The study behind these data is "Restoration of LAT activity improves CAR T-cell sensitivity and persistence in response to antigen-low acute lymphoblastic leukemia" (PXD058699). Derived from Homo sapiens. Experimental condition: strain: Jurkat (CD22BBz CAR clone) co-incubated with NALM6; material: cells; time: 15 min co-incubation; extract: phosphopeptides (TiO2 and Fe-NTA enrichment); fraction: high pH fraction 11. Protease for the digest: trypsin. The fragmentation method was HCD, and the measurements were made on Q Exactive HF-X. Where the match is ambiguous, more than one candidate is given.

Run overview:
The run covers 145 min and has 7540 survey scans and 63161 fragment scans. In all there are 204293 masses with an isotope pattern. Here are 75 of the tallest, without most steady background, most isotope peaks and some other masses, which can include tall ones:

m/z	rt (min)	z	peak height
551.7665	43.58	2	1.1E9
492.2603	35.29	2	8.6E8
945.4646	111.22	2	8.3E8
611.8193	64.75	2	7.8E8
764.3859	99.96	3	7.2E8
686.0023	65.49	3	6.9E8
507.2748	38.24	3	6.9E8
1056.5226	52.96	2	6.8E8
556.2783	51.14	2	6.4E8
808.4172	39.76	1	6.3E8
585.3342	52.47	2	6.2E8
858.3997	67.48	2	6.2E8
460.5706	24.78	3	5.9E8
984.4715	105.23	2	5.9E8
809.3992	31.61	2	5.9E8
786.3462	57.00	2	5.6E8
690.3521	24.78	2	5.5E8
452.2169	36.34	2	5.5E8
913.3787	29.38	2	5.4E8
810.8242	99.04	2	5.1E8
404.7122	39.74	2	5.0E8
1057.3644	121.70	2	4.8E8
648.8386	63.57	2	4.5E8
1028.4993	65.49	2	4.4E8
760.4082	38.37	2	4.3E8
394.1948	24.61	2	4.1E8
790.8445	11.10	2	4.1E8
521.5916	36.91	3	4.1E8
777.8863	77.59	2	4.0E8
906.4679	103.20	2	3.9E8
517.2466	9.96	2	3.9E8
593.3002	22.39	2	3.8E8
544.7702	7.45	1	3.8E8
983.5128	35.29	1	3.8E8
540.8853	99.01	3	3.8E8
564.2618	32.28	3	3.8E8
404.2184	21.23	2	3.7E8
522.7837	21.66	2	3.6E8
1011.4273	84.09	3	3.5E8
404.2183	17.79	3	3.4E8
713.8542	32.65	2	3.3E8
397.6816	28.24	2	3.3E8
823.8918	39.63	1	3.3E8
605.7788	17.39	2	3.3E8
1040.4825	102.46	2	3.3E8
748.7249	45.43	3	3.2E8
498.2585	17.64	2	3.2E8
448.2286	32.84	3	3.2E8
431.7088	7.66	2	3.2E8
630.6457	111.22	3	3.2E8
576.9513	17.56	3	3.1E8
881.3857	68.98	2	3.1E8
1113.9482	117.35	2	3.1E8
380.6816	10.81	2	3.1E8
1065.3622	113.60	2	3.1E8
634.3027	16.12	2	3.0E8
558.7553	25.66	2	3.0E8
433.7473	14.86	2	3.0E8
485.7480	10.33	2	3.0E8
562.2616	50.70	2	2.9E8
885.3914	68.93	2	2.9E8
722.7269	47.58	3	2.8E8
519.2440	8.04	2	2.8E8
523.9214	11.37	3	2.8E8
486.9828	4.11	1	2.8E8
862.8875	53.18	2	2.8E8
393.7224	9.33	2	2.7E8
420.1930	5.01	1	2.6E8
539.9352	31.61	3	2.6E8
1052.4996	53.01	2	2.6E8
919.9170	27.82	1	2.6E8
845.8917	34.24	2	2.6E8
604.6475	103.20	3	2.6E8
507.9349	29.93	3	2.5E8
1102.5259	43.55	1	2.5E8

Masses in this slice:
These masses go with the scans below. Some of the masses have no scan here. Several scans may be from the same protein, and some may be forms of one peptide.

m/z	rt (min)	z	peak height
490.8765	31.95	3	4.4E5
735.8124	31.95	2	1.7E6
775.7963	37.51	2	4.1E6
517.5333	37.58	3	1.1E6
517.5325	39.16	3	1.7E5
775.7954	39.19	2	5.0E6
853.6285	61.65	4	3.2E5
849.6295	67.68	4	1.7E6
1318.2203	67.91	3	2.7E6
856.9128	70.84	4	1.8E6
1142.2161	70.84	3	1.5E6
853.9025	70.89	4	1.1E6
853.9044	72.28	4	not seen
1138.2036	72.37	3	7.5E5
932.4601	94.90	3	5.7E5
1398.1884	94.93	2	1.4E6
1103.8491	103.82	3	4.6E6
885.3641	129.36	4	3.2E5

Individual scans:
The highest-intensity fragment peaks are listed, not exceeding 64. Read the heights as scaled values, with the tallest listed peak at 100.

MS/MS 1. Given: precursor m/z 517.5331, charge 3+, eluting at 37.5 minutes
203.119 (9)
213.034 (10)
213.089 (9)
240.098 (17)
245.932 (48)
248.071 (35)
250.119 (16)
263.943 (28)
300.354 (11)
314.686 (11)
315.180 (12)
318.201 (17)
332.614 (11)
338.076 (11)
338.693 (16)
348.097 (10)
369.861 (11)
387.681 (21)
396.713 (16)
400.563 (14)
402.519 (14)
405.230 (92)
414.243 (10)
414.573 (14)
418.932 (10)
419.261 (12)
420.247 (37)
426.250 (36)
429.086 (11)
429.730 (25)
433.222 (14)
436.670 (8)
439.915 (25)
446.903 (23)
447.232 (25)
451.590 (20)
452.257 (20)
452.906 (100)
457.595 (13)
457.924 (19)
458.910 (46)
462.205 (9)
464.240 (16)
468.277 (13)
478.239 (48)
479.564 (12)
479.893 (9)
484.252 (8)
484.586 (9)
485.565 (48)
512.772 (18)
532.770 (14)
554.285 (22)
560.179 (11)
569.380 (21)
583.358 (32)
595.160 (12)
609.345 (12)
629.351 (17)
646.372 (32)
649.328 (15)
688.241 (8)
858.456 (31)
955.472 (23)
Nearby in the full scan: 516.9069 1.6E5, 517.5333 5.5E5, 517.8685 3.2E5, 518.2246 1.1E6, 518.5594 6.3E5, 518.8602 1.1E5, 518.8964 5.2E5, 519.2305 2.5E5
Candidates, best first:
1. SC[Carbamidomethyl]T[Phospho]PS[Phospho]PDQISHR[Label:13C(6)] (0.80)
2. S[Phospho]C[Carbamidomethyl]TPS[Phospho]PDQISHR[Label:13C(6)] (0.15)
Protein: Zinc finger CCCH-type antiviral protein 1 (ZC3HAV1, Q7Z2W4)
Identified fragments (first sequence):
203.119 (9) y3++
213.034 (10) ?
213.089 (9) ?
240.098 (17) ?
245.932 (48) ?
248.071 (35) b2
250.119 (16) ?
263.943 (28) ?
300.354 (11) ?
314.686 (11) y5-H2O++
315.180 (12) y5-NH3++
318.201 (17) y2
332.614 (11) ?
338.076 (11) ?
338.693 (16) ?
348.097 (10) ?
369.861 (11) ?
387.681 (21) ?
396.713 (16) ?
400.563 (14) ?
402.519 (14) ?
405.230 (92) y3
414.243 (10) ?
414.573 (14) ?
418.932 (10) ?
419.261 (12) ?
420.247 (37) ?
426.250 (36) ?
429.086 (11) b3
429.730 (25) y7++
433.222 (14) ?
436.670 (8) ?
439.915 (25) ?
446.903 (23) ?
447.232 (25) ?
451.590 (20) ?
452.257 (20) ?
452.906 (100) ?
457.595 (13) ?
457.924 (19) ?
458.910 (46) ?
462.205 (9) ?
464.240 (16) y8-H3PO4++
468.277 (13) ?
478.239 (48) ?
479.564 (12) ?
479.893 (9) ?
484.252 (8) ?
484.586 (9) ?
485.565 (48) ?
512.772 (18) y9-H3PO4++
532.770 (14) ?
554.285 (22) ?
560.179 (11) ?
569.380 (21) ?
583.358 (32) ?
595.160 (12) b5-H3PO4
609.345 (12) ?
629.351 (17) y5-NH3
646.372 (32) y5
649.328 (15) ?
688.241 (8) ?
858.456 (31) y7
955.472 (23) ?

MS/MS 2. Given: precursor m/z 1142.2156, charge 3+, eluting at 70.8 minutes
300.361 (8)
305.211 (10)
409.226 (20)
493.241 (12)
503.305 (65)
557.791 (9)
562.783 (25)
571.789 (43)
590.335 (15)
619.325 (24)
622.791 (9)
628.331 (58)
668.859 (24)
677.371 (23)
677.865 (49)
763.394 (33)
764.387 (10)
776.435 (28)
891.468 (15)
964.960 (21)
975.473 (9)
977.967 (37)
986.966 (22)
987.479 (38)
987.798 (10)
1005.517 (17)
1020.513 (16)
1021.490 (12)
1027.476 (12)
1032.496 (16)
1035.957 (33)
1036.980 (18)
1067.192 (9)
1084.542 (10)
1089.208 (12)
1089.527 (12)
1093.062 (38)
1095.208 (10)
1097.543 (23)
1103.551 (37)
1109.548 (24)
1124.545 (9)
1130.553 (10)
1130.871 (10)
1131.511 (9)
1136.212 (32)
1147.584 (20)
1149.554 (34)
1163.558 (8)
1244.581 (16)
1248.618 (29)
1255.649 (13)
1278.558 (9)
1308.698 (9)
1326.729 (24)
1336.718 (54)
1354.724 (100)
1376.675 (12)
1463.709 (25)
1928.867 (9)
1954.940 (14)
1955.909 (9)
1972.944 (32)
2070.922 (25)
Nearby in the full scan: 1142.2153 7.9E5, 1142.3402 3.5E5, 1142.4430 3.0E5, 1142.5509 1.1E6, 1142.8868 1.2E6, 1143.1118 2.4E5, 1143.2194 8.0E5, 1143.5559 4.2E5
Candidates, best first:
1. EPGR[Label:13C(6)]PTPTYHLVPNTS[Phospho]QSQVEEDVSSPPQR[Label:13C(6)] (0.55)
2. EPGR[Label:13C(6)]PTPTYHLVPNT[Phospho]SQSQVEEDVSSPPQR[Label:13C(6)] (0.30)
Protein: Y+L amino acid transporter 2 (SLC7A6, Q92536)
Identified fragments (first sequence):
300.361 (8) ?
305.211 (10) ?
409.226 (20) ?
493.241 (12) ?
503.305 (65) y4
557.791 (9) ?
562.783 (25) b10-H2O++
571.789 (43) b10++
590.335 (15) y5
619.325 (24) b11-H2O++
622.791 (9) ?
628.331 (58) b11++
668.859 (24) b12-H2O++
677.371 (23) y6
677.865 (49) b12++
763.394 (33) ?
764.387 (10) ?
776.435 (28) y7
891.468 (15) y8
964.960 (21) ?
975.473 (9) ?
977.967 (37) ?
986.966 (22) y18-H3PO4++
987.479 (38) ?
987.798 (10) ?
1005.517 (17) b9
1020.513 (16) y9
1021.490 (12) ?
1027.476 (12) ?
1032.496 (16) ?
1035.957 (33) y18++
1036.980 (18) ?
1067.192 (9) ?
1084.542 (10) ?
1089.208 (12) ?
1089.527 (12) ?
1093.062 (38) y20-H3PO4++
1095.208 (10) ?
1097.543 (23) ?
1103.551 (37) ?
1109.548 (24) prec-H3PO4+++
1124.545 (9) b10-H2O
1130.553 (10) ?
1130.871 (10) ?
1131.511 (9) ?
1136.212 (32) prec-H2O+++
1147.584 (20) ?
1149.554 (34) y10
1163.558 (8) ?
1244.581 (16) ?
1248.618 (29) y11
1255.649 (13) b11
1278.558 (9) ?
1308.698 (9) ?
1326.729 (24) a12
1336.718 (54) b12-H2O
1354.724 (100) b12
1376.675 (12) y12
1463.709 (25) y13
1928.867 (9) ?
1954.940 (14) ?
1955.909 (9) ?
1972.944 (32) y18-H3PO4
2070.922 (25) y18

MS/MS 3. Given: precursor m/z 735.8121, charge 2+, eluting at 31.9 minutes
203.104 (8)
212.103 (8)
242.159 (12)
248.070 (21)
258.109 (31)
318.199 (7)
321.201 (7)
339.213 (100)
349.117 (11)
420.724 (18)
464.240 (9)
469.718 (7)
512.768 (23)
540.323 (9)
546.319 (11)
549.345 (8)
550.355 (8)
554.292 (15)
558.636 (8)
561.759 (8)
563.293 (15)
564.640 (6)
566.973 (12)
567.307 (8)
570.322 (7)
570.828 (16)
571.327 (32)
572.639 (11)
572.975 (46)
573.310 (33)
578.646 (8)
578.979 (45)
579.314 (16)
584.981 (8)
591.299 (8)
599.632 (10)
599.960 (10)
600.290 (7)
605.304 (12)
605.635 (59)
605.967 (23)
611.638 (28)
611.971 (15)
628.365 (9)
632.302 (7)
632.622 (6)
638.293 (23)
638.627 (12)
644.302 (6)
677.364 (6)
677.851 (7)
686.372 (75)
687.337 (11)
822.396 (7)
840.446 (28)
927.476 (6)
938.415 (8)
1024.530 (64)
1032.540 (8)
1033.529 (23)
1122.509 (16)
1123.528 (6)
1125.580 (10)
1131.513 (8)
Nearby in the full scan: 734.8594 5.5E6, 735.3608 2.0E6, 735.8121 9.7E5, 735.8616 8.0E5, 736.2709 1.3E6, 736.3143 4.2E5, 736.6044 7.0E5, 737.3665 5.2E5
Candidates, best first:
1. SC[Carbamidomethyl]TPSPDQIS[Phospho]HR[Label:13C(6)] (0.99)
Protein: Zinc finger CCCH-type antiviral protein 1 (ZC3HAV1, Q7Z2W4)
Identified fragments:
203.104 (8) ?
212.103 (8) ?
242.159 (12) ?
248.070 (21) b2
258.109 (31) ?
318.199 (7) y2
321.201 (7) ?
339.213 (100) ?
349.117 (11) b3
420.724 (18) y7-H3PO4++
464.240 (9) y8-H3PO4++
469.718 (7) y7++
512.768 (23) y9-H3PO4++
540.323 (9) ?
546.319 (11) ?
549.345 (8) ?
550.355 (8) ?
554.292 (15) ?
558.636 (8) ?
561.759 (8) y9++
563.293 (15) y10-H3PO4++
564.640 (6) ?
566.973 (12) ?
567.307 (8) ?
570.322 (7) ?
570.828 (16) ?
571.327 (32) ?
572.639 (11) ?
572.975 (46) ?
573.310 (33) ?
578.646 (8) ?
578.979 (45) ?
579.314 (16) ?
584.981 (8) ?
591.299 (8) ?
599.632 (10) ?
599.960 (10) ?
600.290 (7) ?
605.304 (12) ?
605.635 (59) ?
605.967 (23) ?
611.638 (28) ?
611.971 (15) ?
628.365 (9) y5-H3PO4
632.302 (7) ?
632.622 (6) ?
638.293 (23) ?
638.627 (12) ?
644.302 (6) ?
677.364 (6) ?
677.851 (7) ?
686.372 (75) ?
687.337 (11) ?
822.396 (7) ?
840.446 (28) y7-H3PO4
927.476 (6) y8-H3PO4
938.415 (8) y7
1024.530 (64) y9-H3PO4
1032.540 (8) ?
1033.529 (23) ?
1122.509 (16) y9
1123.528 (6) ?
1125.580 (10) y10-H3PO4
1131.513 (8) ?

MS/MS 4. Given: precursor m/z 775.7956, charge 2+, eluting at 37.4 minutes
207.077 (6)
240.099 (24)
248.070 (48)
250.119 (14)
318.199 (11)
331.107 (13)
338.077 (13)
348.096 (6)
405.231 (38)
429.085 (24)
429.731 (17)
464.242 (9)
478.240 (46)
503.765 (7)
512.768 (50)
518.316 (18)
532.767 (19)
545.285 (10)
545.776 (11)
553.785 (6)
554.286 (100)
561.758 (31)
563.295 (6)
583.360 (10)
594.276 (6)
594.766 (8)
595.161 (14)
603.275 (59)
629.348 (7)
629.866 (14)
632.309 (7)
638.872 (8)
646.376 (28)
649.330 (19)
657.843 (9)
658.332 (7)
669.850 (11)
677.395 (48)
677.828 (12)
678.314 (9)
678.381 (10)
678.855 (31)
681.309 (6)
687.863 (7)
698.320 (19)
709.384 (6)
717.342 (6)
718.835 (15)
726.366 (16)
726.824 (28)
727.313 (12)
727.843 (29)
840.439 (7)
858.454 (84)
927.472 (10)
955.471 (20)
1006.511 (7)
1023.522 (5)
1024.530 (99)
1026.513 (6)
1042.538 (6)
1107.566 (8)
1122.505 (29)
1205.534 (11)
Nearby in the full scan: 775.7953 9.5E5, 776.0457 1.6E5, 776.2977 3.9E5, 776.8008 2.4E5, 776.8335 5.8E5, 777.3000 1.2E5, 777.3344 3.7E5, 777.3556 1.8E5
Against scan 3, this peptide measures about 79.97 Da heavier. Shared peaks include that scan's b2, y2, y9 and y9++. Shifted by that mass: that scan's b3 to 429.085.
Candidates, best first:
1. SC[Carbamidomethyl]T[Phospho]PS[Phospho]PDQISHR[Label:13C(6)] (0.99)
Protein: Zinc finger CCCH-type antiviral protein 1 (ZC3HAV1, Q7Z2W4)
Identified fragments:
207.077 (6) ?
240.099 (24) ?
248.070 (48) b2
250.119 (14) ?
318.199 (11) y2
331.107 (13) b3-H3PO4
338.077 (13) ?
348.096 (6) ?
405.231 (38) y3
429.085 (24) b3
429.731 (17) y7++
464.242 (9) y8-H3PO4++
478.240 (46) ?
503.765 (7) ?
512.768 (50) y9-H3PO4++
518.316 (18) y4
532.767 (19) ?
545.285 (10) ?
545.776 (11) ?
553.785 (6) ?
554.286 (100) ?
561.758 (31) y9++
563.295 (6) ?
583.360 (10) ?
594.276 (6) ?
594.766 (8) ?
595.161 (14) b5-H3PO4
603.275 (59) y10-H3PO4++
629.348 (7) y5-NH3
629.866 (14) ?
632.309 (7) ?
638.872 (8) ?
646.376 (28) y5
649.330 (19) ?
657.843 (9) ?
658.332 (7) ?
669.850 (11) ?
677.395 (48) ?
677.828 (12) ?
678.314 (9) ?
678.381 (10) ?
678.855 (31) ?
681.309 (6) ?
687.863 (7) ?
698.320 (19) ?
709.384 (6) ?
717.342 (6) ?
718.835 (15) ?
726.366 (16) ?
726.824 (28) ?
727.313 (12) ?
727.843 (29) ?
840.439 (7) y7-H2O
858.454 (84) y7
927.472 (10) y8-H3PO4
955.471 (20) ?
1006.511 (7) ?
1023.522 (5) ?
1024.530 (99) y9-H3PO4
1026.513 (6) ?
1042.538 (6) ?
1107.566 (8) ?
1122.505 (29) y9
1205.534 (11) y10-H3PO4

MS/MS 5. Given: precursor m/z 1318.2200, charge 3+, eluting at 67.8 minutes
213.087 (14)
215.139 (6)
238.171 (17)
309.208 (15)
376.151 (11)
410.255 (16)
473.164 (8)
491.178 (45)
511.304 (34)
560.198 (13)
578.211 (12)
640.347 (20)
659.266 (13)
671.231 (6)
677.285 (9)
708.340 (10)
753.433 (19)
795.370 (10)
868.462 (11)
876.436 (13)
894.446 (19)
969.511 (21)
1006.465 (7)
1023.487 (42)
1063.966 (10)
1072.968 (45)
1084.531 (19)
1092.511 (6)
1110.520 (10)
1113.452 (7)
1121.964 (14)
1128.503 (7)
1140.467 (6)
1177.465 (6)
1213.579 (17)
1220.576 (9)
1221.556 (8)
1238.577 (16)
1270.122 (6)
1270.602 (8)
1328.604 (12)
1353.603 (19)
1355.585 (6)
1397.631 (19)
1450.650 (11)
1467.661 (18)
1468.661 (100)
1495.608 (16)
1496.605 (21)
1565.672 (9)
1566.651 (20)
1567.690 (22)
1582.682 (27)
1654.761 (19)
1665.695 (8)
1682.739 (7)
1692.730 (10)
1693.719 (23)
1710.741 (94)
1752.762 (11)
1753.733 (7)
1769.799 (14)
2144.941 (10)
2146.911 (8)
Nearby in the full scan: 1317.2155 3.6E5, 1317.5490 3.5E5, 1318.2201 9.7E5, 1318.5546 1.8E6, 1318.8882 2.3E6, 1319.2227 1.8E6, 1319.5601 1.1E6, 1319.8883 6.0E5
Candidates, best first:
1. TINNQHSVESQDNDQPDYDSVAS[Phospho]DEDTDLETTASK[Label:2H(4)] (0.99)
Protein: ARF GTPase-activating protein GIT2 (GIT2, Q14161)
Identified fragments:
213.087 (14) int. PD
215.139 (6) b2
238.171 (17) y2
309.208 (15) y3
376.151 (11) int. PDY
410.255 (16) y4
473.164 (8) int. QDND
491.178 (45) int. PDYD
511.304 (34) y5
560.198 (13) ?
578.211 (12) int. PDYDS
640.347 (20) y6
659.266 (13) ?
671.231 (6) ?
677.285 (9) ?
708.340 (10) b6
753.433 (19) y7
795.370 (10) b7
868.462 (11) y8
876.436 (13) b8-H2O
894.446 (19) b8
969.511 (21) y9
1006.465 (7) b9-NH3
1023.487 (42) b9
1063.966 (10) ?
1072.968 (45) y20-H3PO4++
1084.531 (19) y10
1092.511 (6) b10-H2O
1110.520 (10) b10
1113.452 (7) y20-NH3++
1121.964 (14) y20++
1128.503 (7) ?
1140.467 (6) ?
1177.465 (6) y21-NH3++
1213.579 (17) y11
1220.576 (9) b11-H2O
1221.556 (8) b11-NH3
1238.577 (16) b11
1270.122 (6) ?
1270.602 (8) ?
1328.604 (12) y12
1353.603 (19) b12
1355.585 (6) ?
1397.631 (19) y13-H3PO4
1450.650 (11) ?
1467.661 (18) b13
1468.661 (100) y14-H3PO4
1495.608 (16) y13
1496.605 (21) y13 M+1
1565.672 (9) b14-NH3
1566.651 (20) y14
1567.690 (22) ?
1582.682 (27) b14
1654.761 (19) y16-H3PO4
1665.695 (8) y15
1682.739 (7) a15
1692.730 (10) b15-H2O
1693.719 (23) b15-NH3
1710.741 (94) b15
1752.762 (11) y16
1753.733 (7) ?
1769.799 (14) y17-H3PO4
2144.941 (10) y20-H3PO4
2146.911 (8) ?

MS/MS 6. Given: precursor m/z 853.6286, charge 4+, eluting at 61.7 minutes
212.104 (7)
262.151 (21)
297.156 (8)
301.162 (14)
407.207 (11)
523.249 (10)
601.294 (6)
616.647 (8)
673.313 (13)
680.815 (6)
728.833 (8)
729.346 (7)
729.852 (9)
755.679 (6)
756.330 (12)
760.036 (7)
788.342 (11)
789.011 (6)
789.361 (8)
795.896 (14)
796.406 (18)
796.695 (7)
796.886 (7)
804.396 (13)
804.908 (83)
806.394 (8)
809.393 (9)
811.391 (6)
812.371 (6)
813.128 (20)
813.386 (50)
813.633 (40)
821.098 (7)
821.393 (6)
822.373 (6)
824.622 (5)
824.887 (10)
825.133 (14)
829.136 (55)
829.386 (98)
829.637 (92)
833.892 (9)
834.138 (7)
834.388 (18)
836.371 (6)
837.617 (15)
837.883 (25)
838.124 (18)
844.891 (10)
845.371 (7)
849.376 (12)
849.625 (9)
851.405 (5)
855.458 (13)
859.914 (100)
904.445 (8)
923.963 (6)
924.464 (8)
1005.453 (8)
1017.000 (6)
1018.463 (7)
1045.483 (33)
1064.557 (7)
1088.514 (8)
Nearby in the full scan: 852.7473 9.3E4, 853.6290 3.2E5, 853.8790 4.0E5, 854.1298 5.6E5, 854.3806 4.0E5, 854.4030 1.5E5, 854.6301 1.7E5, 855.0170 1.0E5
Candidates, best first:
1. GSRPMS[Phospho]M[Oxidation]YETGSGQKPYLPMGEASRPEESR (0.30)
2. GSRPM[Oxidation]S[Phospho]MYETGSGQKPYLPMGEASRPEESR (0.25)
3. GSRPM[Oxidation]SMY[Phospho]ETGSGQKPYLPMGEASRPEESR (0.25)
4. GSRPM[Oxidation]SMYET[Phospho]GSGQKPYLPMGEASRPEESR (0.05)
Protein: ARF GTPase-activating protein GIT2 (GIT2, Q14161)
Identified fragments (first sequence):
212.104 (7) ?
262.151 (21) y2
297.156 (8) ?
301.162 (14) b3
407.207 (11) ?
523.249 (10) ?
601.294 (6) ?
616.647 (8) ?
673.313 (13) y12++
680.815 (6) ?
728.833 (8) ?
729.346 (7) ?
729.852 (9) y13++
755.679 (6) ?
756.330 (12) ?
760.036 (7) ?
788.342 (11) ?
789.011 (6) ?
789.361 (8) ?
795.896 (14) ?
796.406 (18) ?
796.695 (7) ?
796.886 (7) ?
804.396 (13) ?
804.908 (83) ?
806.394 (8) ?
809.393 (9) ?
811.391 (6) y14++
812.371 (6) ?
813.128 (20) ?
813.386 (50) ?
813.633 (40) ?
821.098 (7) ?
821.393 (6) ?
822.373 (6) ?
824.622 (5) ?
824.887 (10) ?
825.133 (14) ?
829.136 (55) prec-H3PO4++++
829.386 (98) prec-H3PO4++++ M+1
829.637 (92) prec-H3PO4++++ M+2
833.892 (9) ?
834.138 (7) ?
834.388 (18) ?
836.371 (6) ?
837.617 (15) ?
837.883 (25) ?
838.124 (18) ?
844.891 (10) ?
845.371 (7) ?
849.376 (12) prec-NH3++++
849.625 (9) prec-NH3++++ M+1
851.405 (5) y15-NH3++
855.458 (13) ?
859.914 (100) y15++
904.445 (8) ?
923.963 (6) y16++
924.464 (8) y16++ M+1
1005.453 (8) ?
1017.000 (6) ?
1018.463 (7) ?
1045.483 (33) ?
1064.557 (7) ?
1088.514 (8) ?

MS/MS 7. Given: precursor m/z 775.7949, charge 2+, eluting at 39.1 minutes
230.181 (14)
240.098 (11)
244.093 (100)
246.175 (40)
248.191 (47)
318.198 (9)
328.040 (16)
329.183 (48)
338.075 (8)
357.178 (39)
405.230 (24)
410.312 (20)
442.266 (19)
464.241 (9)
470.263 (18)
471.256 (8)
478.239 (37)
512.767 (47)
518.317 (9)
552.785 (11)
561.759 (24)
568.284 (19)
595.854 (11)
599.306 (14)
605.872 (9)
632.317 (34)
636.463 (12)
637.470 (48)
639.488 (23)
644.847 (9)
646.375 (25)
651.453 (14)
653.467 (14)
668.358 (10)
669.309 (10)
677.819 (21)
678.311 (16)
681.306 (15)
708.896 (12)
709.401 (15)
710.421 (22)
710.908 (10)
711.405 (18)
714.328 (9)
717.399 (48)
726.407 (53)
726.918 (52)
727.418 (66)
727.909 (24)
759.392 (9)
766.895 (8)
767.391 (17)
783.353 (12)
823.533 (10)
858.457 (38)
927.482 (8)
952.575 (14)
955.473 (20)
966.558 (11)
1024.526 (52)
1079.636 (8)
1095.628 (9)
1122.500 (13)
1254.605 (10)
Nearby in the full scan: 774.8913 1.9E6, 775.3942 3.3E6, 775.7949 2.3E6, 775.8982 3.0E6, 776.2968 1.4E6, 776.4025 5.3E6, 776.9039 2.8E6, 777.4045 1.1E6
Same precursor as scan 4, but 2 min later. A modification may sit on another residue here, which would move the fragments between the two sites. Shared peaks include that scan's y2, y3, y4, y5, y7, y9 and y9++.
Candidates, best first:
1. S[Phospho]C[Carbamidomethyl]TPS[Phospho]PDQISHR[Label:13C(6)] (0.85)
2. SC[Carbamidomethyl]T[Phospho]PS[Phospho]PDQISHR[Label:13C(6)] (0.10)
Protein: Zinc finger CCCH-type antiviral protein 1 (ZC3HAV1, Q7Z2W4)
Identified fragments (first sequence):
230.181 (14) ?
240.098 (11) ?
244.093 (100) ?
246.175 (40) ?
248.191 (47) ?
318.198 (9) y2
328.040 (16) b2
329.183 (48) ?
338.075 (8) ?
357.178 (39) ?
405.230 (24) y3
410.312 (20) ?
442.266 (19) ?
464.241 (9) y8-H3PO4++
470.263 (18) ?
471.256 (8) ?
478.239 (37) ?
512.767 (47) y9-H3PO4++
518.317 (9) y4
552.785 (11) ?
561.759 (24) y9++
568.284 (19) ?
595.854 (11) ?
599.306 (14) ?
605.872 (9) ?
632.317 (34) ?
636.463 (12) ?
637.470 (48) ?
639.488 (23) ?
644.847 (9) ?
646.375 (25) y5
651.453 (14) ?
653.467 (14) ?
668.358 (10) ?
669.309 (10) ?
677.819 (21) ?
678.311 (16) ?
681.306 (15) ?
708.896 (12) ?
709.401 (15) ?
710.421 (22) ?
710.908 (10) ?
711.405 (18) ?
714.328 (9) ?
717.399 (48) ?
726.407 (53) ?
726.918 (52) ?
727.418 (66) ?
727.909 (24) ?
759.392 (9) ?
766.895 (8) ?
767.391 (17) ?
783.353 (12) ?
823.533 (10) ?
858.457 (38) y7
927.482 (8) y8-H3PO4
952.575 (14) ?
955.473 (20) ?
966.558 (11) ?
1024.526 (52) y9-H3PO4
1079.636 (8) ?
1095.628 (9) ?
1122.500 (13) y9
1254.605 (10) ?

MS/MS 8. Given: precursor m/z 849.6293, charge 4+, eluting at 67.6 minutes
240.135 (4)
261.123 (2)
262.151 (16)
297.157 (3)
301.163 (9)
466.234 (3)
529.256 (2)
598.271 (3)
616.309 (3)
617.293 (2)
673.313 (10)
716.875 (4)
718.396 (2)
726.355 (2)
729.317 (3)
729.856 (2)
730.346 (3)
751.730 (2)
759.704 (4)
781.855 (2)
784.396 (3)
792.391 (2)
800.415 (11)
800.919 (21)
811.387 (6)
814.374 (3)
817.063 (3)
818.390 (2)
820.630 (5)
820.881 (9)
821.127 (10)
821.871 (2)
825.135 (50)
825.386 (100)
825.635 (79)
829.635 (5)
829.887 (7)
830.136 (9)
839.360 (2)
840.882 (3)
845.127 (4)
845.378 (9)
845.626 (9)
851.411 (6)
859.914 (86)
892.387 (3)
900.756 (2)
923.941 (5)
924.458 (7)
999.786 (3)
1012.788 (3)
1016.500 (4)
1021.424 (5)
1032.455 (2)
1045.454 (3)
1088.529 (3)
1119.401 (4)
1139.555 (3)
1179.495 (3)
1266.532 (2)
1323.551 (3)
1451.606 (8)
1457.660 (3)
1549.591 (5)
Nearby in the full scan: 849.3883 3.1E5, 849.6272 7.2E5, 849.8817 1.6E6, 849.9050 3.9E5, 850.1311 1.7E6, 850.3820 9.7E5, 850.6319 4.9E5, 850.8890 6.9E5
Candidates, best first:
1. GSRPMS[Phospho]MYETGSGQKPYLPMGEASRPEESR (0.98)
Protein: ARF GTPase-activating protein GIT2 (GIT2, Q14161)
Identified fragments:
240.135 (4) ?
261.123 (2) int. PY
262.151 (16) y2
297.157 (3) ?
301.163 (9) b3
466.234 (3) y8++
529.256 (2) b5
598.271 (3) ?
616.309 (3) y16+++
617.293 (2) y5
673.313 (10) y12++
716.875 (4) ?
718.396 (2) ?
726.355 (2) ?
729.317 (3) b7-H3PO4
729.856 (2) y13++
730.346 (3) ?
751.730 (2) ?
759.704 (4) y21+++
781.855 (2) ?
784.396 (3) ?
792.391 (2) ?
800.415 (11) ?
800.919 (21) ?
811.387 (6) y14++
814.374 (3) ?
817.063 (3) ?
818.390 (2) ?
820.630 (5) ?
820.881 (9) ?
821.127 (10) ?
821.871 (2) ?
825.135 (50) prec-H3PO4++++
825.386 (100) prec-H3PO4++++ M+1
825.635 (79) prec-H3PO4++++ M+2
829.635 (5) ?
829.887 (7) ?
830.136 (9) ?
839.360 (2) ?
840.882 (3) ?
845.127 (4) prec-H2O++++
845.378 (9) prec-NH3++++
845.626 (9) prec-NH3++++ M+1
851.411 (6) ?
859.914 (86) y15++
892.387 (3) b8-H3PO4
900.756 (2) y24+++
923.941 (5) ?
924.458 (7) ?
999.786 (3) ?
1012.788 (3) ?
1016.500 (4) y18++
1021.424 (5) b9-H3PO4
1032.455 (2) y27+++
1045.454 (3) b28+++
1088.529 (3) y20++
1119.401 (4) b9
1139.555 (3) ?
1179.495 (3) b11-H3PO4
1266.532 (2) b12-H3PO4
1323.551 (3) b13-H3PO4
1451.606 (8) b14-H3PO4
1457.660 (3) ?
1549.591 (5) b14

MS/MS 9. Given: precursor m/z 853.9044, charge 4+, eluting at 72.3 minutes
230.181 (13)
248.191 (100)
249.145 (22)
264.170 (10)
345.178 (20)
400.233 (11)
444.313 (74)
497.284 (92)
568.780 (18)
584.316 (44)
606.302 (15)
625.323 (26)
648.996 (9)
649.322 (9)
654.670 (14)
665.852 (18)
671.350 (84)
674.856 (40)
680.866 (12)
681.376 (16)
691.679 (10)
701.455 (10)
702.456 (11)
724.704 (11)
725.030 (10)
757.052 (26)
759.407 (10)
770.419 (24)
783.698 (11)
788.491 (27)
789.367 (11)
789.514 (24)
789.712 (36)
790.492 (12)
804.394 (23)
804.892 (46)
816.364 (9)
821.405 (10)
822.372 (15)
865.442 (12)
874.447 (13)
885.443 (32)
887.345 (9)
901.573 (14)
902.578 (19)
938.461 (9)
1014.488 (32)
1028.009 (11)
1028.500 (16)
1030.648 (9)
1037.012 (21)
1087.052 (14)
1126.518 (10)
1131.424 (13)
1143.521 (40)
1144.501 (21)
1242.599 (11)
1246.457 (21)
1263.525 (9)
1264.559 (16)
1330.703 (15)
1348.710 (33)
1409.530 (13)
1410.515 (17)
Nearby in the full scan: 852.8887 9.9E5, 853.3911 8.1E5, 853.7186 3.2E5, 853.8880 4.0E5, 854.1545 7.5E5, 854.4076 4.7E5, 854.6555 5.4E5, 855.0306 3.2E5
Candidates, best first:
1. EPGRPTPTYHLVPNTSQS[Phospho]QVEEDVSSPPQR (0.40)
2. EPGRPTPTYHLVPNTS[Phospho]QSQVEEDVSSPPQR (0.35)
3. EPGRPTPTYHLVPNT[Phospho]SQSQVEEDVSSPPQR (0.10)
Protein: Y+L amino acid transporter 2 (SLC7A6, Q92536)
Identified fragments (first sequence):
230.181 (13) ?
248.191 (100) ?
249.145 (22) y4++
264.170 (10) ?
345.178 (20) ?
400.233 (11) y3
444.313 (74) ?
497.284 (92) y4
568.780 (18) b10++
584.316 (44) y5
606.302 (15) ?
625.323 (26) b11++
648.996 (9) ?
649.322 (9) ?
654.670 (14) ?
665.852 (18) b12-H2O++
671.350 (84) y6
674.856 (40) b12++
680.866 (12) ?
681.376 (16) ?
691.679 (10) ?
701.455 (10) ?
702.456 (11) ?
724.704 (11) ?
725.030 (10) ?
757.052 (26) ?
759.407 (10) ?
770.419 (24) y7
783.698 (11) ?
788.491 (27) ?
789.367 (11) ?
789.514 (24) ?
789.712 (36) ?
790.492 (12) ?
804.394 (23) ?
804.892 (46) ?
816.364 (9) ?
821.405 (10) ?
822.372 (15) ?
865.442 (12) b16-H2O++
874.447 (13) b16++
885.443 (32) y8
887.345 (9) ?
901.573 (14) ?
902.578 (19) ?
938.461 (9) b17++
1014.488 (32) y9
1028.009 (11) ?
1028.500 (16) ?
1030.648 (9) ?
1037.012 (21) b19-H3PO4++
1087.052 (14) ?
1126.518 (10) y10-NH3
1131.424 (13) ?
1143.521 (40) y10
1144.501 (21) ?
1242.599 (11) y11
1246.457 (21) ?
1263.525 (9) ?
1264.559 (16) ?
1330.703 (15) b12-H2O
1348.710 (33) b12
1409.530 (13) ?
1410.515 (17) ?

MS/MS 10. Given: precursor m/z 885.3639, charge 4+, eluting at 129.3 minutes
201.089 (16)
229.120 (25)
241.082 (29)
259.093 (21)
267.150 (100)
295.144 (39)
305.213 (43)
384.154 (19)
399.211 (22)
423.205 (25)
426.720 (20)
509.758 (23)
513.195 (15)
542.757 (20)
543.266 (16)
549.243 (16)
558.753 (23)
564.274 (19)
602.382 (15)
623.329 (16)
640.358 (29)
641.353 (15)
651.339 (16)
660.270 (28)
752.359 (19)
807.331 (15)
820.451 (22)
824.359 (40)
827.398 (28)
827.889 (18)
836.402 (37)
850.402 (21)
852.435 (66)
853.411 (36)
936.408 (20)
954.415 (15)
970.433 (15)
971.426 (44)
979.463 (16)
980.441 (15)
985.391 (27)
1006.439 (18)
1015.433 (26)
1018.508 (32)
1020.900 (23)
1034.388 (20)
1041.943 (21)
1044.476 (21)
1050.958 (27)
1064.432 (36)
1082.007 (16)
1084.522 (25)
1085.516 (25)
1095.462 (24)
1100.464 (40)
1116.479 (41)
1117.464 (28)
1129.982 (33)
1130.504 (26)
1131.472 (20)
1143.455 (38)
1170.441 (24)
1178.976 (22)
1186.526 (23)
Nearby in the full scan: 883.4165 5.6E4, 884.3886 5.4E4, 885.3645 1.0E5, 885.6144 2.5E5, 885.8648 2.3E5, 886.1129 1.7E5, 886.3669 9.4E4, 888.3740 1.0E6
Candidates, best first:
1. FFQGSQEFLASASASAERS[Phospho]C[Carbamidomethyl]T[Phospho]PS[Phospho]PDQISHR (0.40)
2. FFQGSQEFLASASAS[Phospho]AERSC[Carbamidomethyl]T[Phospho]PS[Phospho]PDQISHR (0.25)
3. FFQGSQEFLASASAS[Phospho]AERS[Phospho]C[Carbamidomethyl]TPS[Phospho]PDQISHR (0.25)
Protein: Zinc finger CCCH-type antiviral protein 1 (ZC3HAV1, Q7Z2W4)
Identified fragments (first sequence):
201.089 (16) int. AE
229.120 (25) ?
241.082 (29) ?
259.093 (21) ?
267.150 (100) a2
295.144 (39) b2
305.213 (43) ?
384.154 (19) ?
399.211 (22) y3
423.205 (25) b3
426.720 (20) y7++
509.758 (23) y9-H3PO4++
513.195 (15) ?
542.757 (20) ?
543.266 (16) ?
549.243 (16) b5-H2O
558.753 (23) y9++
564.274 (19) ?
602.382 (15) ?
623.329 (16) y5-NH3
640.358 (29) y5
641.353 (15) ?
651.339 (16) ?
660.270 (28) ?
752.359 (19) ?
807.331 (15) b7-NH3
820.451 (22) ?
824.359 (40) b7
827.398 (28) ?
827.889 (18) ?
836.402 (37) ?
850.402 (21) ?
852.435 (66) y7
853.411 (36) ?
936.408 (20) ?
954.415 (15) b8-NH3
970.433 (15) ?
971.426 (44) b8
979.463 (16) ?
980.441 (15) ?
985.391 (27) y16-H3PO4++
1006.439 (18) ?
1015.433 (26) ?
1018.508 (32) y9-H3PO4
1020.900 (23) y17-H3PO4++
1034.388 (20) y16++
1041.943 (21) ?
1044.476 (21) ?
1050.958 (27) ?
1064.432 (36) y18-H3PO4++
1082.007 (16) ?
1084.522 (25) b9
1085.516 (25) ?
1095.462 (24) ?
1100.464 (40) ?
1116.479 (41) y9
1117.464 (28) ?
1129.982 (33) ?
1130.504 (26) ?
1131.472 (20) ?
1143.455 (38) y20-H3PO4++
1170.441 (24) ?
1178.976 (22) y21-H3PO4++
1186.526 (23) ?

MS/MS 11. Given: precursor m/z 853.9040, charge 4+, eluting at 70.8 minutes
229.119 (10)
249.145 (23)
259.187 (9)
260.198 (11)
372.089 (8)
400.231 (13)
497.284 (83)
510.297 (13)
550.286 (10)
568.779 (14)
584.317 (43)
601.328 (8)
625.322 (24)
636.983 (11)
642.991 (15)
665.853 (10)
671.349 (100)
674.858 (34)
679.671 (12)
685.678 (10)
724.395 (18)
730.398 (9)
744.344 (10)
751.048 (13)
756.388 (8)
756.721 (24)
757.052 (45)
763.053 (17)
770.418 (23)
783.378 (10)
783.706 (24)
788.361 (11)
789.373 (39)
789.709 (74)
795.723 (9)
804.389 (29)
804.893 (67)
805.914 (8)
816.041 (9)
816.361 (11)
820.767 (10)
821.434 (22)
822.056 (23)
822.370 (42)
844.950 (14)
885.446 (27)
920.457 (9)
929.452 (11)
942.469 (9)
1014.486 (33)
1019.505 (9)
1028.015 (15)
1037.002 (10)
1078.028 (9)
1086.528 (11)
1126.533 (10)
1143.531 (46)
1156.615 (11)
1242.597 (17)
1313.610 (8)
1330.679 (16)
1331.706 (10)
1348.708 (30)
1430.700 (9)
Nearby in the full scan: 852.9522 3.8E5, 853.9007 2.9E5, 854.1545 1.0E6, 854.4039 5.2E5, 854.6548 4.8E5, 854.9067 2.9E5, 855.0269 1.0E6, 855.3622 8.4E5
Candidates, best first:
1. EPGRPTPTYHLVPNTS[Phospho]QSQVEEDVSSPPQR (0.45)
2. EPGRPTPTYHLVPNT[Phospho]SQSQVEEDVSSPPQR (0.25)
3. EPGRPTPTYHLVPNTSQS[Phospho]QVEEDVSSPPQR (0.15)
Protein: Y+L amino acid transporter 2 (SLC7A6, Q92536)
Identified fragments (first sequence):
229.119 (10) int. VE
249.145 (23) y4++
259.187 (9) ?
260.198 (11) ?
372.089 (8) ?
400.231 (13) y3
497.284 (83) y4
510.297 (13) ?
550.286 (10) ?
568.779 (14) b10++
584.317 (43) y5
601.328 (8) ?
625.322 (24) b11++
636.983 (11) ?
642.991 (15) ?
665.853 (10) b12-H2O++
671.349 (100) y6
674.858 (34) b12++
679.671 (12) ?
685.678 (10) ?
724.395 (18) ?
730.398 (9) ?
744.344 (10) ?
751.048 (13) ?
756.388 (8) ?
756.721 (24) ?
757.052 (45) ?
763.053 (17) ?
770.418 (23) y7
783.378 (10) ?
783.706 (24) ?
788.361 (11) ?
789.373 (39) ?
789.709 (74) ?
795.723 (9) ?
804.389 (29) ?
804.893 (67) ?
805.914 (8) ?
816.041 (9) ?
816.361 (11) ?
820.767 (10) ?
821.434 (22) ?
822.056 (23) ?
822.370 (42) ?
844.950 (14) ?
885.446 (27) y8
920.457 (9) ?
929.452 (11) ?
942.469 (9) ?
1014.486 (33) y9
1019.505 (9) ?
1028.015 (15) ?
1037.002 (10) ?
1078.028 (9) ?
1086.528 (11) ?
1126.533 (10) b20-H2O++
1143.531 (46) y10
1156.615 (11) ?
1242.597 (17) y11
1313.610 (8) ?
1330.679 (16) ?
1331.706 (10) ?
1348.708 (30) b12
1430.700 (9) ?

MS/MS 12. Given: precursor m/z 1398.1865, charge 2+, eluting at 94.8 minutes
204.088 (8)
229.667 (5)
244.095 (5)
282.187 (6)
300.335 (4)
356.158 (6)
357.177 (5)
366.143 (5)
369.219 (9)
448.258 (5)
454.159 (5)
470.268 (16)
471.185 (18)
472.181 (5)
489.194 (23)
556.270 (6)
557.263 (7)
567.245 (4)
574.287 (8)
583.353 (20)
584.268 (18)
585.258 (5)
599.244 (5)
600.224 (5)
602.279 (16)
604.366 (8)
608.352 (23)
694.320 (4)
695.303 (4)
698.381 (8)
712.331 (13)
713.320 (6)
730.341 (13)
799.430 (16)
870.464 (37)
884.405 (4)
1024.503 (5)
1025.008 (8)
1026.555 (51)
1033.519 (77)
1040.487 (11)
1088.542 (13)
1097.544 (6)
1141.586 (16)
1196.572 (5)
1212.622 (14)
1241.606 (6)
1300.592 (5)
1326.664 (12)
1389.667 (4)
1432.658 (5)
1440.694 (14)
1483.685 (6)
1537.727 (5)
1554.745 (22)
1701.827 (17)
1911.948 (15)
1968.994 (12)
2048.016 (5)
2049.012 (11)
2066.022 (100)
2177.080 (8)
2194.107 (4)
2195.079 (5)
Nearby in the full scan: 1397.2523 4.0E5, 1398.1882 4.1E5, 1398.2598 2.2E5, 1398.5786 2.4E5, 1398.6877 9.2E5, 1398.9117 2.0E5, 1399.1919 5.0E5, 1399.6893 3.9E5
Candidates, best first:
1. SGTQDIQPGPLFNNNADGVATDITSTR[Label:13C(6)] (0.99)
Protein: Zinc finger CCCH-type antiviral protein 1 (ZC3HAV1, Q7Z2W4)
Identified fragments:
204.088 (8) ?
229.667 (5) ?
244.095 (5) int. QD
282.187 (6) y2
300.335 (4) ?
356.158 (6) b4-H2O
357.177 (5) int. QDI
366.143 (5) ?
369.219 (9) y3
448.258 (5) ?
454.159 (5) ?
470.268 (16) y4
471.185 (18) b5-H2O
472.181 (5) ?
489.194 (23) b5
556.270 (6) ?
557.263 (7) ?
567.245 (4) ?
574.287 (8) a6
583.353 (20) y5
584.268 (18) b6-H2O
585.258 (5) b6-NH3
599.244 (5) ?
600.224 (5) ?
602.279 (16) b6
604.366 (8) ?
608.352 (23) ?
694.320 (4) ?
695.303 (4) ?
698.381 (8) y6
712.331 (13) b7-H2O
713.320 (6) b7-NH3
730.341 (13) b7
799.430 (16) y7
870.464 (37) y8
884.405 (4) b9
1024.503 (5) y20-H2O++
1025.008 (8) y20-NH3++
1026.555 (51) y10
1033.519 (77) y20++
1040.487 (11) ?
1088.542 (13) y21-H2O++
1097.544 (6) y21++
1141.586 (16) y11
1196.572 (5) ?
1212.622 (14) y12
1241.606 (6) b12
1300.592 (5) ?
1326.664 (12) y13
1389.667 (4) prec-NH3++
1432.658 (5) ?
1440.694 (14) y14
1483.685 (6) ?
1537.727 (5) y15-NH3
1554.745 (22) y15
1701.827 (17) y16
1911.948 (15) y18
1968.994 (12) y19
2048.016 (5) y20-H2O
2049.012 (11) y20-NH3
2066.022 (100) y20
2177.080 (8) y21-NH3
2194.107 (4) y21
2195.079 (5) ?

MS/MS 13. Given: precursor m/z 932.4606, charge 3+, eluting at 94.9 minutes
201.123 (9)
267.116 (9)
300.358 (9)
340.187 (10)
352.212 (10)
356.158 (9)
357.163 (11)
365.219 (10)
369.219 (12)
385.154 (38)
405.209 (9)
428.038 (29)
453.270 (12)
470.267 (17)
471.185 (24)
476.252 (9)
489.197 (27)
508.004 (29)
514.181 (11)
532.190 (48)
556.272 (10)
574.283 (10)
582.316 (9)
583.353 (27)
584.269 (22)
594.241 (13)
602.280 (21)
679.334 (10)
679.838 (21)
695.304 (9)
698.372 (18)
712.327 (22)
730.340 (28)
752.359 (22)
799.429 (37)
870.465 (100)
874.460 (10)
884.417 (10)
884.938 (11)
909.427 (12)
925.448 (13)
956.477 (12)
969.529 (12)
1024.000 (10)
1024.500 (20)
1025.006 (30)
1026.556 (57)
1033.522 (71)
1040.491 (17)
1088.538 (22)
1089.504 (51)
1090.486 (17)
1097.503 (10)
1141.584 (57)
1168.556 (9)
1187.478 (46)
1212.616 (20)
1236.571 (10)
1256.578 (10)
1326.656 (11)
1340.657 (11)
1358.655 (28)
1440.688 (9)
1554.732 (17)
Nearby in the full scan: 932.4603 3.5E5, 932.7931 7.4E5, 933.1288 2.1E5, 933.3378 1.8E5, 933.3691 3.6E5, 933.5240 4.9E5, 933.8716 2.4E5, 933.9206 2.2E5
Same neutral mass as scan 12, in a different charge state and at about the same time. The peaks in common include scan 12's y8, y10, y11, y12, y13, y14, y15 and y20++.
Candidates, best first:
1. SGTQDIQPGPLFNNNADGVATDITSTR[Label:13C(6)] (0.99)
Protein: Zinc finger CCCH-type antiviral protein 1 (ZC3HAV1, Q7Z2W4)
Identified fragments:
201.123 (9) ?
267.116 (9) ?
300.358 (9) ?
340.187 (10) ?
352.212 (10) ?
356.158 (9) b4-H2O
357.163 (11) ?
365.219 (10) int. PGPL
369.219 (12) y3
385.154 (38) ?
405.209 (9) ?
428.038 (29) ?
453.270 (12) ?
470.267 (17) y4
471.185 (24) b5-H2O
476.252 (9) ?
489.197 (27) b5
508.004 (29) ?
514.181 (11) ?
532.190 (48) ?
556.272 (10) ?
574.283 (10) a6
582.316 (9) ?
583.353 (27) y5
584.269 (22) b6-H2O
594.241 (13) ?
602.280 (21) b6
679.334 (10) ?
679.838 (21) ?
695.304 (9) ?
698.372 (18) y6
712.327 (22) b7-H2O
730.340 (28) b7
752.359 (22) ?
799.429 (37) y7
870.465 (100) y8
874.460 (10) ?
884.417 (10) b9
884.938 (11) ?
909.427 (12) ?
925.448 (13) ?
956.477 (12) y18++
969.529 (12) y9
1024.000 (10) ?
1024.500 (20) y20-H2O++
1025.006 (30) y20-NH3++
1026.556 (57) y10
1033.522 (71) y20++
1040.491 (17) ?
1088.538 (22) y21-H2O++
1089.504 (51) ?
1090.486 (17) ?
1097.503 (10) ?
1141.584 (57) y11
1168.556 (9) ?
1187.478 (46) ?
1212.616 (20) y12
1236.571 (10) ?
1256.578 (10) ?
1326.656 (11) y13
1340.657 (11) ?
1358.655 (28) ?
1440.688 (9) y14
1554.732 (17) y15

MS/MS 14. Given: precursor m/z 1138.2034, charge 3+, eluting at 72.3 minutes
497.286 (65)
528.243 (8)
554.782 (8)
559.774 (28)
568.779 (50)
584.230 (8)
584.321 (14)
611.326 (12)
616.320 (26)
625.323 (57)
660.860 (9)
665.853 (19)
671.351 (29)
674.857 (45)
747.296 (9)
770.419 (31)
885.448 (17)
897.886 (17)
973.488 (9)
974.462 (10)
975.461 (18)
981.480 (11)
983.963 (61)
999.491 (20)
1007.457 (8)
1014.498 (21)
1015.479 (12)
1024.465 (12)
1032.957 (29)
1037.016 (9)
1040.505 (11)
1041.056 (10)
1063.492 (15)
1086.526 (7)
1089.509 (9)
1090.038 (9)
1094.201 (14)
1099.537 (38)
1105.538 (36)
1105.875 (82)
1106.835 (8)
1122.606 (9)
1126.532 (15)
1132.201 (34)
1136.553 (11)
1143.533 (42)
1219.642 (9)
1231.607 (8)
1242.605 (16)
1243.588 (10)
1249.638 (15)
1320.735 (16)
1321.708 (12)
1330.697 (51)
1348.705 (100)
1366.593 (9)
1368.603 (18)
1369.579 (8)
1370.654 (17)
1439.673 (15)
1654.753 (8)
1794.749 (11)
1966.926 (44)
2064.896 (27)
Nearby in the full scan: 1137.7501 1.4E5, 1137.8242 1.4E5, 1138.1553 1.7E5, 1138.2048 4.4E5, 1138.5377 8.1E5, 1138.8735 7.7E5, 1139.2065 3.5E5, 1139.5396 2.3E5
Candidates, best first:
1. EPGRPTPTYHLVPNTSQS[Phospho]QVEEDVSSPPQR (0.50)
2. EPGRPTPTYHLVPNTS[Phospho]QSQVEEDVSSPPQR (0.35)
3. EPGRPTPTYHLVPNT[Phospho]SQSQVEEDVSSPPQR (0.10)
Protein: Y+L amino acid transporter 2 (SLC7A6, Q92536)
Identified fragments (first sequence):
497.286 (65) y4
528.243 (8) int. PNTSQ
554.782 (8) ?
559.774 (28) b10-H2O++
568.779 (50) b10++
584.230 (8) ?
584.321 (14) y5
611.326 (12) ?
616.320 (26) b11-H2O++
625.323 (57) b11++
660.860 (9) ?
665.853 (19) b12-H2O++
671.351 (29) y6
674.857 (45) b12++
747.296 (9) ?
770.419 (31) y7
885.448 (17) y8
897.886 (17) ?
973.488 (9) ?
974.462 (10) ?
975.461 (18) ?
981.480 (11) b9-H2O
983.963 (61) y18-H3PO4++
999.491 (20) b9
1007.457 (8) ?
1014.498 (21) y9
1015.479 (12) ?
1024.465 (12) ?
1032.957 (29) y18++
1037.016 (9) b19-H3PO4++
1040.505 (11) ?
1041.056 (10) ?
1063.492 (15) ?
1086.526 (7) ?
1089.509 (9) ?
1090.038 (9) y20-H3PO4++
1094.201 (14) ?
1099.537 (38) ?
1105.538 (36) prec-H3PO4+++
1105.875 (82) prec-H3PO4+++ M+1
1106.835 (8) ?
1122.606 (9) ?
1126.532 (15) b20-H2O++
1132.201 (34) prec-H2O+++
1136.553 (11) b10
1143.533 (42) y10
1219.642 (9) ?
1231.607 (8) ?
1242.605 (16) y11
1243.588 (10) ?
1249.638 (15) b11
1320.735 (16) ?
1321.708 (12) ?
1330.697 (51) b12-H2O
1348.705 (100) b12
1366.593 (9) ?
1368.603 (18) ?
1369.579 (8) ?
1370.654 (17) y12
1439.673 (15) y13-H3PO4
1654.753 (8) ?
1794.749 (11) ?
1966.926 (44) y18-H3PO4
2064.896 (27) y18

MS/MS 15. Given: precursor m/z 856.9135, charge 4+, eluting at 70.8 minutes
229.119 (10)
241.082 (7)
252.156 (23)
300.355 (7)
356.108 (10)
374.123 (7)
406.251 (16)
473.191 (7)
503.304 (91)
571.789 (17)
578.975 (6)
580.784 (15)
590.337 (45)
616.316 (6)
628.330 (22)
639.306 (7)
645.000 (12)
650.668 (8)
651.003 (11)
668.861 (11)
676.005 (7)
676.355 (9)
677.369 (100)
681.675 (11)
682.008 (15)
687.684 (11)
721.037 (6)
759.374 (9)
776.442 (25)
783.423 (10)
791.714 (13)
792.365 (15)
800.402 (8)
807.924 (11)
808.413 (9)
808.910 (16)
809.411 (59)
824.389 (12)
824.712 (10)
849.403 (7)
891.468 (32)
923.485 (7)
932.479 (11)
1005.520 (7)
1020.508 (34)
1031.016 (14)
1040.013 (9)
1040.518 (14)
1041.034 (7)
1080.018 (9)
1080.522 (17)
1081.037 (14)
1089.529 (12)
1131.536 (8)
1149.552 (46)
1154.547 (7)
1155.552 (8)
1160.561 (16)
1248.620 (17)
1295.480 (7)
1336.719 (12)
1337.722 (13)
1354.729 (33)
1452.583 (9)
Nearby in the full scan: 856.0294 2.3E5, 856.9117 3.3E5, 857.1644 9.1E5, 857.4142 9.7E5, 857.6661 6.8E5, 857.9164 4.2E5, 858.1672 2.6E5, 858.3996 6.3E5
Candidates, best first:
1. EPGR[Label:13C(6)]PTPTYHLVPNTS[Phospho]QSQVEEDVSSPPQR[Label:13C(6)] (0.55)
2. EPGR[Label:13C(6)]PTPTYHLVPNT[Phospho]SQSQVEEDVSSPPQR[Label:13C(6)] (0.40)
3. EPGR[Label:13C(6)]PTPTYHLVPNTSQS[Phospho]QVEEDVSSPPQR[Label:13C(6)] (0.05)
Protein: Y+L amino acid transporter 2 (SLC7A6, Q92536)
Identified fragments (first sequence):
229.119 (10) int. VE
241.082 (7) ?
252.156 (23) y4++
300.355 (7) ?
356.108 (10) int. EED-H2O
374.123 (7) int. EED
406.251 (16) y3
473.191 (7) int. VEED
503.304 (91) y4
571.789 (17) b10++
578.975 (6) ?
580.784 (15) ?
590.337 (45) y5
616.316 (6) ?
628.330 (22) b11++
639.306 (7) ?
645.000 (12) ?
650.668 (8) ?
651.003 (11) ?
668.861 (11) b12-H2O++
676.005 (7) ?
676.355 (9) ?
677.369 (100) y6
681.675 (11) ?
682.008 (15) ?
687.684 (11) ?
721.037 (6) ?
759.374 (9) b20+++
776.442 (25) y7
783.423 (10) ?
791.714 (13) ?
792.365 (15) ?
800.402 (8) ?
807.924 (11) ?
808.413 (9) ?
808.910 (16) ?
809.411 (59) ?
824.389 (12) ?
824.712 (10) ?
849.403 (7) ?
891.468 (32) y8
923.485 (7) ?
932.479 (11) b17-H3PO4++
1005.520 (7) b9
1020.508 (34) y9
1031.016 (14) ?
1040.013 (9) ?
1040.518 (14) ?
1041.034 (7) ?
1080.018 (9) ?
1080.522 (17) ?
1081.037 (14) ?
1089.529 (12) ?
1131.536 (8) y10-H2O
1149.552 (46) y10
1154.547 (7) ?
1155.552 (8) ?
1160.561 (16) ?
1248.620 (17) y11
1295.480 (7) ?
1336.719 (12) b12-H2O
1337.722 (13) b12-H2O M+1
1354.729 (33) b12
1452.583 (9) ?

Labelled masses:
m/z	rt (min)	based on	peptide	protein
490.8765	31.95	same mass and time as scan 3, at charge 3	SC[Carbamidomethyl]TPSPDQIS[Phospho]HR[Label:13C(6)]	ZC3HAV1
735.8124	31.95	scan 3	SC[Carbamidomethyl]TPSPDQIS[Phospho]HR[Label:13C(6)]	ZC3HAV1
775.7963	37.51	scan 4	SC[Carbamidomethyl]T[Phospho]PS[Phospho]PDQISHR[Label:13C(6)]	ZC3HAV1
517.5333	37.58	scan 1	SC[Carbamidomethyl]T[Phospho]PS[Phospho]PDQISHR[Label:13C(6)] (site uncertain)	ZC3HAV1
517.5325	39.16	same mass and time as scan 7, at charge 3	S[Phospho]C[Carbamidomethyl]TPS[Phospho]PDQISHR[Label:13C(6)] (site uncertain)	ZC3HAV1
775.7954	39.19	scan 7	S[Phospho]C[Carbamidomethyl]TPS[Phospho]PDQISHR[Label:13C(6)] (site uncertain)	ZC3HAV1
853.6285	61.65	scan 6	GSRPMS[Phospho]M[Oxidation]YETGSGQKPYLPMGEASRPEESR (site uncertain)	GIT2
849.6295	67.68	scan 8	GSRPMS[Phospho]MYETGSGQKPYLPMGEASRPEESR	GIT2
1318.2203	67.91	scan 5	TINNQHSVESQDNDQPDYDSVAS[Phospho]DEDTDLETTASK[Label:2H(4)]	GIT2
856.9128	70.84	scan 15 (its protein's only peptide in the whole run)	EPGR[Label:13C(6)]PTPTYHLVPNTS[Phospho]QSQVEEDVSSPPQR[Label:13C(6)] (site uncertain)	SLC7A6 (rests on one peptide)
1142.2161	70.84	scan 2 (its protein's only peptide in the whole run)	EPGR[Label:13C(6)]PTPTYHLVPNTS[Phospho]QSQVEEDVSSPPQR[Label:13C(6)] (site uncertain)	SLC7A6 (rests on one peptide)
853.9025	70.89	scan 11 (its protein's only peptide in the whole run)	EPGRPTPTYHLVPNTS[Phospho]QSQVEEDVSSPPQR (site uncertain)	SLC7A6 (rests on one peptide)
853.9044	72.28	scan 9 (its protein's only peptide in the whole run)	EPGRPTPTYHLVPNTSQS[Phospho]QVEEDVSSPPQR (site uncertain)	SLC7A6 (rests on one peptide)
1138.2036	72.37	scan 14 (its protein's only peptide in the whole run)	EPGRPTPTYHLVPNTSQS[Phospho]QVEEDVSSPPQR (site uncertain)	SLC7A6 (rests on one peptide)
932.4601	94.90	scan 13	SGTQDIQPGPLFNNNADGVATDITSTR[Label:13C(6)]	ZC3HAV1
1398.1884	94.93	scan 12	SGTQDIQPGPLFNNNADGVATDITSTR[Label:13C(6)]	ZC3HAV1
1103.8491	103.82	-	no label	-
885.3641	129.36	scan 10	FFQGSQEFLASASASAERS[Phospho]C[Carbamidomethyl]T[Phospho]PS[Phospho]PDQISHR (site uncertain)	ZC3HAV1

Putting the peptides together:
- Scans 1, 3, 4, 7, 10, 12 and 13: 3 peptides of Zinc finger CCCH-type antiviral protein 1 (ZC3HAV1, Q7Z2W4). These scans cover residues 253-282 and 417-443 of its 902 residues.
- Scans 5, 6 and 8: 2 peptides of ARF GTPase-activating protein GIT2 (GIT2, Q14161). These scans cover residues 375-409 and 509-538 of its 759 residues.